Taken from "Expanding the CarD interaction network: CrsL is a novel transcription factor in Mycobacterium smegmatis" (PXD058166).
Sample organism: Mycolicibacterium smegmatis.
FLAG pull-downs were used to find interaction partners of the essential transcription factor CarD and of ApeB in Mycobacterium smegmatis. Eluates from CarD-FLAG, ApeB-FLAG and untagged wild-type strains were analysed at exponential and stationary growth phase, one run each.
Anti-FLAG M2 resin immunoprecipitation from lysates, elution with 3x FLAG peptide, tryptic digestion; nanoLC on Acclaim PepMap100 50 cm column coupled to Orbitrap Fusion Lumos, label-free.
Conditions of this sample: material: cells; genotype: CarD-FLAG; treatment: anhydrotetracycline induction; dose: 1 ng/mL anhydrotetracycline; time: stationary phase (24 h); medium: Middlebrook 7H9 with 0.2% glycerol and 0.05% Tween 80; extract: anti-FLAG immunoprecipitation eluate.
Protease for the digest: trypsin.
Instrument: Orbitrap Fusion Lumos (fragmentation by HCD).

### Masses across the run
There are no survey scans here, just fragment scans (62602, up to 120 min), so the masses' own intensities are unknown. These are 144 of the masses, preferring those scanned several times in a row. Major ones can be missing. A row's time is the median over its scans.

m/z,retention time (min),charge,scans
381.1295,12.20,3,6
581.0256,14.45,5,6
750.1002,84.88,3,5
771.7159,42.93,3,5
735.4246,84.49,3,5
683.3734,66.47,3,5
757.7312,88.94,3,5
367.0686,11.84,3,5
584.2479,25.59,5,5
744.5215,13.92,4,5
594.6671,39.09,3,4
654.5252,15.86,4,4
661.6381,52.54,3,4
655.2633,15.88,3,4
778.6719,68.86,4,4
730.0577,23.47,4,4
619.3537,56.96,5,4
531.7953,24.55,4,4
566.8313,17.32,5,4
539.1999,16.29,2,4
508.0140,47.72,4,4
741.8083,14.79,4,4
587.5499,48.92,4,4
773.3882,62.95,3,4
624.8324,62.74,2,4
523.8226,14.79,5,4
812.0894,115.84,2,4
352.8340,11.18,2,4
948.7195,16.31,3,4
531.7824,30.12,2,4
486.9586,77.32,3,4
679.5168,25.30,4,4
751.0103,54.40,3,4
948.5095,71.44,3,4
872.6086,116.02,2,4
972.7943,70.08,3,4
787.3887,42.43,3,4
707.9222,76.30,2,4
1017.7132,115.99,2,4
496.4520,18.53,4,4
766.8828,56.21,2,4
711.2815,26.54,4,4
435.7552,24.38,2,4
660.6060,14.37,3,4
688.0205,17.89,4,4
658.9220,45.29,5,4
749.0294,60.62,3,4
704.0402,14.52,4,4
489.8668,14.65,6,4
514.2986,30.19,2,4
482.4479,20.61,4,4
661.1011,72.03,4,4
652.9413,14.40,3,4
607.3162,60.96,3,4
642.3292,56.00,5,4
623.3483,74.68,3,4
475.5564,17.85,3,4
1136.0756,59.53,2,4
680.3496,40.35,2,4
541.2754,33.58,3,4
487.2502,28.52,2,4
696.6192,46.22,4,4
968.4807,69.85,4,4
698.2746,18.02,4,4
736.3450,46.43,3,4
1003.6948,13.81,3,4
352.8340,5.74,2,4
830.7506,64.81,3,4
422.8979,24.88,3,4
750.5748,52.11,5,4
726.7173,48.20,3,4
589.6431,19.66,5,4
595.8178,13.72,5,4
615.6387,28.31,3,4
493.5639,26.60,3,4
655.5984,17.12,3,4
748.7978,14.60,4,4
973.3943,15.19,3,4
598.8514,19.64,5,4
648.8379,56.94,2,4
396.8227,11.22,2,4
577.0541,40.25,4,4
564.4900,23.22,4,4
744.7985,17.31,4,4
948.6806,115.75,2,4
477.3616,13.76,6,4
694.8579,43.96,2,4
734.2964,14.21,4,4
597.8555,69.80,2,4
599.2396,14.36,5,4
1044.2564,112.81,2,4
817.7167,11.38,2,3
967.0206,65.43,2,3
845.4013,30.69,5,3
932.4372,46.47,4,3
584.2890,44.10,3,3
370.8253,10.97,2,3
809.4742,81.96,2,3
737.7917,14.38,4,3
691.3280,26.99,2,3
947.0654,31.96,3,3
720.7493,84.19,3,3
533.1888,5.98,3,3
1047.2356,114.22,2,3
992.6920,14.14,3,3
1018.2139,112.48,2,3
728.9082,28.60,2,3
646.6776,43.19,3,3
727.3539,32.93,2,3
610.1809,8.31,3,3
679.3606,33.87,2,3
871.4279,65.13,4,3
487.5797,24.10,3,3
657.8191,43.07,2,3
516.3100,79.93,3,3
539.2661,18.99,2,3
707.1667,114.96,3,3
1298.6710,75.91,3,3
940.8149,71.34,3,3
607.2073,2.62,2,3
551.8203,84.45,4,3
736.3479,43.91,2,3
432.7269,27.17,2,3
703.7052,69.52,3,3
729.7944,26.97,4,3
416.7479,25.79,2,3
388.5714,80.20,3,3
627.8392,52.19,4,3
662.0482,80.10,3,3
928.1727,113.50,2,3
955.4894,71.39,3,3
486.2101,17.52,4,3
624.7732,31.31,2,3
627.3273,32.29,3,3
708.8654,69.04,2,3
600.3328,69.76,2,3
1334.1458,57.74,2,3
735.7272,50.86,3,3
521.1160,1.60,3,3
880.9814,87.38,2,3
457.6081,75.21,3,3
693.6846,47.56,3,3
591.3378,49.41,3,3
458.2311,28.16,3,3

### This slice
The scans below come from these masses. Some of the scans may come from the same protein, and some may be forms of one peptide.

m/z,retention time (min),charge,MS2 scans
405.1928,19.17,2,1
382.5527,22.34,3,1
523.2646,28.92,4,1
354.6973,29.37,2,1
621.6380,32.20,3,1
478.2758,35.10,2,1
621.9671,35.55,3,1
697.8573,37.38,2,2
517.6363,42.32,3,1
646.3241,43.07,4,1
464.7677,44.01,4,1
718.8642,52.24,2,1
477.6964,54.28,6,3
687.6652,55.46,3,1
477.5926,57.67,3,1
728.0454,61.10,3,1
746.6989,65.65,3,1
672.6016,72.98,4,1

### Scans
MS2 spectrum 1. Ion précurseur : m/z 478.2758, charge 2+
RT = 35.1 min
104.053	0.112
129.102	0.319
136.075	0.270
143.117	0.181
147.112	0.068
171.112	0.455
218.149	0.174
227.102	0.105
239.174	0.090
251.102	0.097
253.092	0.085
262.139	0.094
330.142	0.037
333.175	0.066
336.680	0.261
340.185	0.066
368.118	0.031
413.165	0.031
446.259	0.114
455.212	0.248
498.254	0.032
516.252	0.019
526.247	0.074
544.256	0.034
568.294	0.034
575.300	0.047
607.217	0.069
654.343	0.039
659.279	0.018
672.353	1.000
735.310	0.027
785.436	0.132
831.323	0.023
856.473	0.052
Possible sequences:
#1 VAIPELDAK (99%)
Protein: Extracellular solute-binding protein, family protein 5, putative (MSMEG_0643, A0QQ65)
Fragment ions:
y(1): 147.112
y(2): 218.149
y(3): 333.175
y(4): 446.259
y(5): 575.300
y(6): 672.353
y(6)^2: 336.680
y(7): 785.436
y(8): 856.473
b(2): 171.112
y(1)-H2O: 129.102
y(6)-H2O: 654.343
a(2): 143.117
int. PE: 227.102
int. IPE: 340.185
int. PELD: 455.212
int. PELDA: 526.247

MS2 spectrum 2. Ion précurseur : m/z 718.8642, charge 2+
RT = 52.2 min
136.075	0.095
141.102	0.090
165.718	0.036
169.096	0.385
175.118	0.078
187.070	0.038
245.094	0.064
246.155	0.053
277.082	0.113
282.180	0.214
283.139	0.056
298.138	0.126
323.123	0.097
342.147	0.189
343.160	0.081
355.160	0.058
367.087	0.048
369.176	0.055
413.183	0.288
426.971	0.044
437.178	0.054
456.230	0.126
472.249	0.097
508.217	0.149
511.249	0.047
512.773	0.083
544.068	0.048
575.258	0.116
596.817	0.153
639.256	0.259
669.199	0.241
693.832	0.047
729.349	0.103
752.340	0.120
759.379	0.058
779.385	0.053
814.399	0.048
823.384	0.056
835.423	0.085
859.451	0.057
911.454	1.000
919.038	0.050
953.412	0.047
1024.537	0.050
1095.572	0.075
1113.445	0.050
Possible sequences:
#1 [Acetyl]-AMPALPENVPEAR (99%)
Protein: DNA-binding response regulator PhoP (phoP, A0R4L1)
Fragment ions:
y(1): 175.118
y(2): 246.155
y(4): 472.249
y(7): 814.399
y(8): 911.454
y(8)^2: 456.230
y(9): 1024.537
y(9)^2: 512.773
y(10): 1095.572
y(11)^2: 596.817
b(2): 245.094
b(3): 342.147
b(4): 413.183
int. PA-CO: 141.102
int. PA: 169.096
int. PAL: 282.180
int. PEA: 298.138
int. ENV: 343.160
Likely co-fragmented peptide: DAPEQGVYSSPAEAIMAM[Oxidation]DR (3+, m/z 718.65): b(2) 187.070, y(3) 437.178, y(4) 508.217, y(5) 639.256, y(6) 752.340

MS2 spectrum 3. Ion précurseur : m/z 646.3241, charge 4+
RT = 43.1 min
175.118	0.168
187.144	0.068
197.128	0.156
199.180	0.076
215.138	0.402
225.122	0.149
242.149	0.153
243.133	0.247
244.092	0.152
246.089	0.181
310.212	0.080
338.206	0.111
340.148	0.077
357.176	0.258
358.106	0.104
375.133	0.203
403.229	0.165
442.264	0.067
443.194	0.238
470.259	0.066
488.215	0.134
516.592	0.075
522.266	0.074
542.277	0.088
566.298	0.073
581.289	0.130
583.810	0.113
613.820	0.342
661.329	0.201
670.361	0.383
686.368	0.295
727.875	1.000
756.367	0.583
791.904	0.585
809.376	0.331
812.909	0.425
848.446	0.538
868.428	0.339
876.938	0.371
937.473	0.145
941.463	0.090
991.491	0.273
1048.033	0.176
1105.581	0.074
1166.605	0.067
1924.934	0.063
Possible sequences:
#1 MNELLTQQLTDETKKGYADLDR (99%)
Protein: Extracellular solute-binding protein, family protein 5, putative (MSMEG_0643, A0QQ65)
Fragment ions:
y(1): 175.118
y(3): 403.229
y(7): 809.376
y(8): 937.473
y(10): 1166.605
y(10)^2: 583.810
y(13)^2: 756.367
y(14)^2: 812.909
y(14)^3: 542.277
y(15)^2: 876.938
y(17)^2: 991.491
y(17)^3: 661.329
y(18)^2: 1048.033
b(2): 246.089
b(3): 375.133
b(4): 488.215
y(15)-NH3^2: 868.428
b(3)-NH3: 358.106
int. LT-CO: 187.144
int. LT-H2O: 197.128
int. LT: 215.138
int. EL-H2O: 225.122
int. QL: 242.149
int. EL: 243.133
int. NE: 244.092
int. NEL: 357.176
int. NELL: 470.259

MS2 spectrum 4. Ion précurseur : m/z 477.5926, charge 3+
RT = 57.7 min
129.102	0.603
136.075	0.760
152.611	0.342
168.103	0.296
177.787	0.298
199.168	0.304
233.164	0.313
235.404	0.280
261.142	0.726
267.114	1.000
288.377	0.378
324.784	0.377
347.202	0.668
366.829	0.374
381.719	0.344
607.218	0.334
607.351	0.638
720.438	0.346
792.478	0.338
Possible sequences:
#1 ADGIDAPALFLTAR (60%)
#2 another sequence or form (40%)
Protein: DNA-binding response regulator PhoP (phoP, A0R4L1), if the peptide is right
Fragment ions:
y(3): 347.202
y(5): 607.351
y(6): 720.438

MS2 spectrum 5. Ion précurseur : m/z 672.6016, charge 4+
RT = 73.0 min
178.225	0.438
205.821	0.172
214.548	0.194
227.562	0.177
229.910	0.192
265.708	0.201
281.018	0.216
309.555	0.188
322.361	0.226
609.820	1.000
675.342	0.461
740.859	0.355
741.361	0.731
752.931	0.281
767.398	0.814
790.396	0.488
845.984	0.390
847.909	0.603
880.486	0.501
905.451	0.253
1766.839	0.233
Possible sequences:
#1 EVRPDAVILDVMMPGMDGFGLLRR (90%)
Protein: DNA-binding response regulator PhoP (phoP, A0R4L1)
Fragment ions:
y(11)^2: 609.820
y(12)^2: 675.342
y(13)^2: 740.859
y(14)^2: 790.396
y(15)^2: 847.909
b(7): 767.398
b(8): 880.486

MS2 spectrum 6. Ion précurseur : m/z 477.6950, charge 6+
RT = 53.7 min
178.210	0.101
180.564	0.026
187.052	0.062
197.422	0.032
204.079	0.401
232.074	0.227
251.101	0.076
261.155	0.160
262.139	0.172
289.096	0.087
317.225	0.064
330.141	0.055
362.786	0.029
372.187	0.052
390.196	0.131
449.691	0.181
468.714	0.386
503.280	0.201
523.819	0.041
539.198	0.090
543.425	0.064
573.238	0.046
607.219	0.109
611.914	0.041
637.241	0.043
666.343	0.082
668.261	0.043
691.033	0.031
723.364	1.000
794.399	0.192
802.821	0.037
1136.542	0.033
Possible sequences: none found

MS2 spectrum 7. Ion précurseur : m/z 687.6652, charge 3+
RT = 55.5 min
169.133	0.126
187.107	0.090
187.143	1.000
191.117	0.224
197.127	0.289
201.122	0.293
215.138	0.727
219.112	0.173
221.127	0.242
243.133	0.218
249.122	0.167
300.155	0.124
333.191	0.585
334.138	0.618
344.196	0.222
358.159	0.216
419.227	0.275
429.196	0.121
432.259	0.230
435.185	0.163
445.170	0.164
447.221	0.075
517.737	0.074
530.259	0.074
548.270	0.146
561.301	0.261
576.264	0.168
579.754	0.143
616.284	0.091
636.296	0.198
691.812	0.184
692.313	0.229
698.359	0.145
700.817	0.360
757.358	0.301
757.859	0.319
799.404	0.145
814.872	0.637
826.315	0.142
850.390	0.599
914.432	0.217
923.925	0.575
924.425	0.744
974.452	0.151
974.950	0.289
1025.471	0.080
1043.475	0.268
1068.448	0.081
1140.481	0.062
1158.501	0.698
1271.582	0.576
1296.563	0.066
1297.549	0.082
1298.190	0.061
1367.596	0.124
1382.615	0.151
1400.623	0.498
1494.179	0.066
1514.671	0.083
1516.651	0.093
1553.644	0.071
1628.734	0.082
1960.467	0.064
Possible sequences:
#1 LTFADIELDEDTHEVWK (99%)
Protein: DNA-binding response regulator PhoP (phoP, A0R4L1)
Fragment ions:
y(2): 333.191
y(3): 432.259
y(4): 561.301
y(5): 698.359
y(6): 799.404
y(7): 914.432
y(8): 1043.475
y(9): 1158.501
y(9)^2: 579.754
y(10): 1271.582
y(10)^2: 636.296
y(11): 1400.623
y(11)^2: 700.817
y(12)^2: 757.358
y(13): 1628.734
y(13)^2: 814.872
y(14)^2: 850.390
y(15)^2: 923.925
y(15)^3: 616.284
y(16)^2: 974.452
b(2): 215.138
b(5): 548.270
y(8)-H2O: 1025.471
y(9)-H2O: 1140.481
y(11)-H2O: 1382.615
y(11)-H2O^2: 691.812
b(2)-H2O: 197.127
b(3)-H2O: 344.196
b(5)-H2O: 530.259
a(2): 187.143
int. FA-CO: 191.117
int. FA: 219.112
int. TF-CO: 221.127
int. IE: 243.133
int. TF: 249.122
int. ADI: 300.155
int. FAD: 334.138
int. DIE: 358.159
int. ADIE: 429.196
int. TFAD: 435.185
int. FADI: 447.221
y(11)-H2O^2 13C: 692.313
y(12)^2 13C: 757.859
y(15)^2 13C: 924.425
y(16)^2 13C: 974.950

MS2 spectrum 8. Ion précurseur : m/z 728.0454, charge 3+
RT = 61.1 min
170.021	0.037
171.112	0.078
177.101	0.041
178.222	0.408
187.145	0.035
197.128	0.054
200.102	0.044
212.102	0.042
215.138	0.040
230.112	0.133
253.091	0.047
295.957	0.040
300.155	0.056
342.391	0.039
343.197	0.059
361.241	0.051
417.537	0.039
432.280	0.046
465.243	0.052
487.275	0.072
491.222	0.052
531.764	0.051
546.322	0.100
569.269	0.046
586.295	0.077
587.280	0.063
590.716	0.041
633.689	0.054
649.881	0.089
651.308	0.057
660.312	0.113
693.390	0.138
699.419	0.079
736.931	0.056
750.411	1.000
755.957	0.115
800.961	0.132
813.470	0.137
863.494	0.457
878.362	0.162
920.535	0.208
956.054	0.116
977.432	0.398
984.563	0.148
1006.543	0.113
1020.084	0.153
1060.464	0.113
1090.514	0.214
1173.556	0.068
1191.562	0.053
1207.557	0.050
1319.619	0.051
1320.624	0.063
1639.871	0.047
Possible sequences:
#1 IGEYYHDVLTQLGFNATLK (99%)
Protein: Extracellular solute-binding protein, family protein 5, putative (MSMEG_0643, A0QQ65)
Fragment ions:
y(3): 361.241
y(4): 432.280
y(5): 546.322
y(6): 693.390
y(7): 750.411
y(8): 863.494
b(2): 171.112
b(3): 300.155
b(7): 878.362
b(8): 977.432
b(9): 1090.514
b(10): 1191.562
b(11): 1319.619
b(11)^2: 660.312
y(9)-H2O^2: 487.275
b(10)-H2O: 1173.556
b(10)-H2O^2: 587.280
b(11)-H2O^2: 651.308
int. LT-CO: 187.145
int. LT-H2O: 197.128
int. TQ-H2O: 212.102
int. LT: 215.138
int. TQ: 230.112
int. HD: 253.091
int. LTQ: 343.197
int. HDVL: 465.243
b(11) 13C: 1320.624

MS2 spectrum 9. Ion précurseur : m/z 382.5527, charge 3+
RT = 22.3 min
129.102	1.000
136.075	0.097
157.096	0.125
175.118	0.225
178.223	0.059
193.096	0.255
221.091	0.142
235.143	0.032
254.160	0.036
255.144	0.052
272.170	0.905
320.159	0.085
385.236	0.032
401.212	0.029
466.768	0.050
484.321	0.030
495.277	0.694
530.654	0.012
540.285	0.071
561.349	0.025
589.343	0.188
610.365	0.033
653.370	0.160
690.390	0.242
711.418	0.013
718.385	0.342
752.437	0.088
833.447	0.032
Possible sequences:
#1 GVGYVLREPR (99%)
Protein: DNA-binding response regulator PhoP (phoP, A0R4L1)
Fragment ions:
y(1): 175.118
y(2): 272.170
y(3): 401.212
y(6)^2: 385.236
y(7)^2: 466.768
y(8)^2: 495.277
b(2): 157.096
y(2)-H2O: 254.160
y(2)-NH3: 255.144
y(4)-NH3: 540.285
y(5)-NH3: 653.370
y(6)-NH3: 752.437
a(2): 129.102
int. GY-CO: 193.096
int. GY: 221.091
int. VGY: 320.159
imm. Y: 136.075

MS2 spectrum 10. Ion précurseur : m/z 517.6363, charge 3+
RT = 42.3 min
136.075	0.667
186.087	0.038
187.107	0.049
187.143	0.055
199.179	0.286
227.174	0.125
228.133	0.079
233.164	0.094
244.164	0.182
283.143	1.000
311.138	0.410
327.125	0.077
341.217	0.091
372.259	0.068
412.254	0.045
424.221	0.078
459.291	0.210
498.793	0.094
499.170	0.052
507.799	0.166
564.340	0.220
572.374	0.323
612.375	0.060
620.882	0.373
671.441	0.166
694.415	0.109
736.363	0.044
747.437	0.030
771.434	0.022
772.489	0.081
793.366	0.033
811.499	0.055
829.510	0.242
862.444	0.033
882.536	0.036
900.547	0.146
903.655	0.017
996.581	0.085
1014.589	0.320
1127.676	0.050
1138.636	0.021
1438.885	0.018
Possible sequences:
#1 YFIINAGTVLSKPK (99%)
Protein: DNA-binding response regulator PhoP (phoP, A0R4L1)
Fragment ions:
y(2): 244.164
y(3): 372.259
y(4): 459.291
y(5): 572.374
y(6): 671.441
y(7): 772.489
y(8): 829.510
y(9): 900.547
y(10): 1014.589
y(10)^2: 507.799
y(11): 1127.676
y(11)^2: 564.340
y(12)^2: 620.882
y(13)^2: 694.415
b(2): 311.138
b(3): 424.221
y(8)-H2O: 811.499
y(9)-H2O: 882.536
y(10)-H2O: 996.581
y(10)-H2O^2: 498.793
y(12)-NH3^2: 612.375
b(8)-H2O: 862.444
a(2): 283.143
int. NA: 186.087
int. II-CO: 199.179
int. II: 227.174
int. IN: 228.133
int. IIN: 341.217
int. IINA: 412.254
imm. Y: 136.075

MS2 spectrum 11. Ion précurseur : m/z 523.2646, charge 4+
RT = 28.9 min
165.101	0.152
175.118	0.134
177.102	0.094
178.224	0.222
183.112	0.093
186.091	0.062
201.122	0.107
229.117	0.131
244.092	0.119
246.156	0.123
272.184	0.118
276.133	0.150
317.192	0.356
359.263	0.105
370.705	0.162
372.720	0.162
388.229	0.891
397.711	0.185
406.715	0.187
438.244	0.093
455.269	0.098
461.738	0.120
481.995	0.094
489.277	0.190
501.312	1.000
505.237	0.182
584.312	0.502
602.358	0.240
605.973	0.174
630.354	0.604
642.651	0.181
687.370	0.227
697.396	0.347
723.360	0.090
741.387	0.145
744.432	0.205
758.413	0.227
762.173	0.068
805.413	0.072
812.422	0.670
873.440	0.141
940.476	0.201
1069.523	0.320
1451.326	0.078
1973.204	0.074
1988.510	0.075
Possible sequences:
#1 FQGFEVHTASNGAAALDKAR (90%)
Protein: DNA-binding response regulator PhoP (phoP, A0R4L1)
Fragment ions:
y(1): 175.118
y(2): 246.156
y(4): 489.277
y(5): 602.358
y(7): 744.432
y(7)^2: 372.720
y(15)^2: 741.387
b(2): 276.133
Likely co-fragmented peptide: QRVAELDQELAAAR (3+, m/z 523.95): y(3) 317.192, y(4) 388.229, b(4) 455.269, y(5) 501.312, b(5) 584.312, y(6) 630.354, b(6) 697.396, y(7) 758.413, b(7) 812.422, y(8) 873.440, b(8) 940.476, b(9) 1069.523

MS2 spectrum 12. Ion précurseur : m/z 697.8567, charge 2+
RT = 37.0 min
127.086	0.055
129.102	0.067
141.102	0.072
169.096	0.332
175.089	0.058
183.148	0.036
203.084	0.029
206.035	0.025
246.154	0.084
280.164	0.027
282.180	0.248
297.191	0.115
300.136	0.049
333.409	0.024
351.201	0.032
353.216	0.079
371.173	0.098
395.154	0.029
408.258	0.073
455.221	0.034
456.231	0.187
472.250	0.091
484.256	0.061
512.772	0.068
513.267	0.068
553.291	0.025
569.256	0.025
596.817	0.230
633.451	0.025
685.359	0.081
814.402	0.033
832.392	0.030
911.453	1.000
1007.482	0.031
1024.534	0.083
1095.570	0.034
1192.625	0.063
Compared with scan 2, the neutral mass is about 42.01 Da lighter. The peaks in common include scan 2's y(4), y(7), y(8), y(8)^2, y(9), y(9)^2, y(10) and y(11)^2. Moved by the same mass: scan 2's b(2) to 203.084, b(3) to 300.136, b(4) to 371.173.
Possible sequences:
#1 AMPALPENVPEAR (99%)
Protein: DNA-binding response regulator PhoP (phoP, A0R4L1)
Fragment ions:
y(2): 246.154
y(4): 472.250
y(6): 685.359
y(7): 814.402
y(8): 911.453
y(8)^2: 456.231
y(9): 1024.534
y(9)^2: 512.772
y(10): 1095.570
y(11): 1192.625
y(11)^2: 596.817
b(2): 203.084
b(3): 300.136
b(4): 371.173
b(5): 484.256
y(4)-NH3: 455.221
a(2): 175.089
int. PA-CO: 141.102
int. PA: 169.096
int. PAL: 282.180

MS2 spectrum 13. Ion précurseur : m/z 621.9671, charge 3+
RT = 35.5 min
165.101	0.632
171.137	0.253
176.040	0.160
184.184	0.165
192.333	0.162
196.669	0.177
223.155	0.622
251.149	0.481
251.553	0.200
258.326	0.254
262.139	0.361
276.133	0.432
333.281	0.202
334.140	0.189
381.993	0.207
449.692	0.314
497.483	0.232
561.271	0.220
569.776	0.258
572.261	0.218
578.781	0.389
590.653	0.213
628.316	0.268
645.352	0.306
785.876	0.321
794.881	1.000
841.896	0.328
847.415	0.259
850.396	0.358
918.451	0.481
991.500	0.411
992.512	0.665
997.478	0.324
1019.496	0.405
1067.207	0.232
Possible sequences:
#1 FQGFEVHTASN[Deamidated]GAAALDK (85%)
#2 another sequence or form (15%)
Protein: DNA-binding response regulator PhoP (phoP, A0R4L1)
Fragment ions:
y(2): 262.139
y(7): 645.352
y(9): 847.415
y(10): 918.451
y(11): 1019.496
y(12)^2: 578.781
y(13)^2: 628.316
y(16)^2: 794.881
b(2): 276.133
y(12)-H2O^2: 569.776
y(16)-H2O^2: 785.876
int. GFE: 334.140

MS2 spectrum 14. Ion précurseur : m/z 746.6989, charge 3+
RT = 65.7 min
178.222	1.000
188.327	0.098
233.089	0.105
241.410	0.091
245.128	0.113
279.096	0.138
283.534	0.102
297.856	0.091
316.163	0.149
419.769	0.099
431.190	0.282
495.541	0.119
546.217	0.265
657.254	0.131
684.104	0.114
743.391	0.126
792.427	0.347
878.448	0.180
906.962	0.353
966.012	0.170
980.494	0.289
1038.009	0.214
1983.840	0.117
Possible sequences:
#1 YDFGGDVNVVESYVSYLRR (90%)
Protein: DNA-binding response regulator PhoP (phoP, A0R4L1)
Fragment ions:
y(13)^2: 792.427
y(15)^2: 878.448
y(16)^2: 906.962
y(17)^2: 980.494
y(18)^2: 1038.009
b(2): 279.096

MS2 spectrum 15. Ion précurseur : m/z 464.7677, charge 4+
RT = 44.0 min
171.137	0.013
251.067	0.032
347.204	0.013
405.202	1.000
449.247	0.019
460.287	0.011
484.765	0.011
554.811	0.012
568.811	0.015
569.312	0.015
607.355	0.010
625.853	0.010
Possible sequences:
#1 RLRADGIDAPALFLTAR (90%)
Protein: DNA-binding response regulator PhoP (phoP, A0R4L1)
Fragment ions:
y(3): 347.204
y(4): 460.287
y(5): 607.355
b(8)^2: 449.247
b(9)^2: 484.765
b(11)^2: 568.811
b(11)^2 13C: 569.312

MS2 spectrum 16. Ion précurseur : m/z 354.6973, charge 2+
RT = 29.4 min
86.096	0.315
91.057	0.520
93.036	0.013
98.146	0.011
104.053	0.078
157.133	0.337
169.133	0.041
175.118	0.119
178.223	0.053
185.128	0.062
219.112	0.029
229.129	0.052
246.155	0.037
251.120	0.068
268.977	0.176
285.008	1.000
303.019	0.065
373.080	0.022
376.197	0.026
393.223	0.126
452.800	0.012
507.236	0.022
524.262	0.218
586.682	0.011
Possible sequences: unknown

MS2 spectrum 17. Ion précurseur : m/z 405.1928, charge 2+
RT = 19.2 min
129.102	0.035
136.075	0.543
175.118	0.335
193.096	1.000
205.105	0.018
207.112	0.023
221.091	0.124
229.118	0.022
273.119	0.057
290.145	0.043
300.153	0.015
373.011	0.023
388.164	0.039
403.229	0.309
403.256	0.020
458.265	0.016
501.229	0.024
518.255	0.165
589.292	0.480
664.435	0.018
Possible sequences:
#1 GYADLDR (98%)
Protein: Extracellular solute-binding protein, family protein 5, putative (MSMEG_0643, A0QQ65)
Fragment ions:
y(1): 175.118
y(2): 290.145
y(3): 403.229
y(4): 518.255
y(5): 589.292
b(2): 221.091
y(2)-NH3: 273.119
y(4)-NH3: 501.229
a(2): 193.096
int. DL: 229.118
int. ADL: 300.153
imm. Y: 136.075

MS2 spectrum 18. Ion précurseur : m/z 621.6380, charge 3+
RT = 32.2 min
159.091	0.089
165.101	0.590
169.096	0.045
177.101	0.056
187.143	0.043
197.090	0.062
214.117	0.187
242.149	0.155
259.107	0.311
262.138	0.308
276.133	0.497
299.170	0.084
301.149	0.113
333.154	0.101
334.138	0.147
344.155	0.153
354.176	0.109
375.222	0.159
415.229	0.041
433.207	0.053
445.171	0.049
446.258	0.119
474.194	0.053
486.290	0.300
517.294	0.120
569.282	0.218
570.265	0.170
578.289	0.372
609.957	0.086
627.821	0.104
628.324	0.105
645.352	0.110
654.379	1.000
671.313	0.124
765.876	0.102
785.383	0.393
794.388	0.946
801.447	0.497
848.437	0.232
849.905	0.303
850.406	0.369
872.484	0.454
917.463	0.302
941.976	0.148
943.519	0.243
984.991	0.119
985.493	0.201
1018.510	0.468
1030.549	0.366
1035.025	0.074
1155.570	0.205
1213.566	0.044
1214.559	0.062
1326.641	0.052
Compared with scan 13, the neutral mass is about 0.99 Da lighter. Recurring here: that scan's b(2), y(2) and y(7). Moved by the same mass, divided by the ion's charge: that scan's y(10) to 917.463, y(11) to 1018.510, y(12)^2 to 578.289, y(13)^2 to 627.821, y(16)^2 to 794.388.
Possible sequences:
#1 FQGFEVHTASNGAAALDK (99%)
Protein: DNA-binding response regulator PhoP (phoP, A0R4L1)
Fragment ions:
y(2): 262.138
y(3): 375.222
y(4): 446.258
y(5): 517.294
y(7): 645.352
y(10): 917.463
y(11): 1018.510
y(12): 1155.570
y(12)^2: 578.289
y(13)^2: 627.821
y(15)^2: 765.876
y(16)^2: 794.388
b(2): 276.133
b(3): 333.154
y(7)-NH3: 628.324
y(12)-H2O^2: 569.282
y(16)-H2O^2: 785.383
b(2)-NH3: 259.107
int. AAA: 214.117
int. GFE: 334.138
int. GFEV: 433.207

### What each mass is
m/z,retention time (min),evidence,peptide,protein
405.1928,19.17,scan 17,GYADLDR,"Extracellular solute-binding protein, family protein 5, putative (A0QQ65)"
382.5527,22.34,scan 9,GVGYVLREPR,phoP
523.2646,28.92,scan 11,FQGFEVHTASNGAAALDKAR,phoP
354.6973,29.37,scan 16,not assigned,-
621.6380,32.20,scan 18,FQGFEVHTASNGAAALDK,phoP
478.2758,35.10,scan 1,VAIPELDAK,"Extracellular solute-binding protein, family protein 5, putative (A0QQ65)"
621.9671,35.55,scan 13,FQGFEVHTASN[Deamidated]GAAALDK,phoP
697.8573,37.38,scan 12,AMPALPENVPEAR,phoP
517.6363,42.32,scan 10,YFIINAGTVLSKPK,phoP
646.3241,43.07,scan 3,MNELLTQQLTDETKKGYADLDR,"Extracellular solute-binding protein, family protein 5, putative (A0QQ65)"
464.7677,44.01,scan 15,RLRADGIDAPALFLTAR,phoP
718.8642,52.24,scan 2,[Acetyl]-AMPALPENVPEAR,phoP
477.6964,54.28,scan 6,not assigned,-
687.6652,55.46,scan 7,LTFADIELDEDTHEVWK,phoP
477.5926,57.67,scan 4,ADGIDAPALFLTAR (uncertain),"phoP, if the peptide is right"
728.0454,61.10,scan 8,IGEYYHDVLTQLGFNATLK,"Extracellular solute-binding protein, family protein 5, putative (A0QQ65)"
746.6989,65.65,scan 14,YDFGGDVNVVESYVSYLRR,phoP
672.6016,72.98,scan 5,EVRPDAVILDVMMPGMDGFGLLRR,phoP

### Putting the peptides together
- Scans 1, 3, 8 and 17: 4 peptides of Extracellular solute-binding protein, family protein 5, putative (MSMEG_0643, A0QQ65). These scans cover residues 401-419 and 476-506 of its 551 residues.
- Scans 2, 5, 7, 9, 10, 11, 12, 13, 14, 15 and 18: 9 peptides of DNA-binding response regulator PhoP (phoP, A0R4L1). These scans cover residues 2-14, 34-93, 143-159, 176-189, 197-215 and 230-239 of its 239 residues. Scan 4 may belong here too.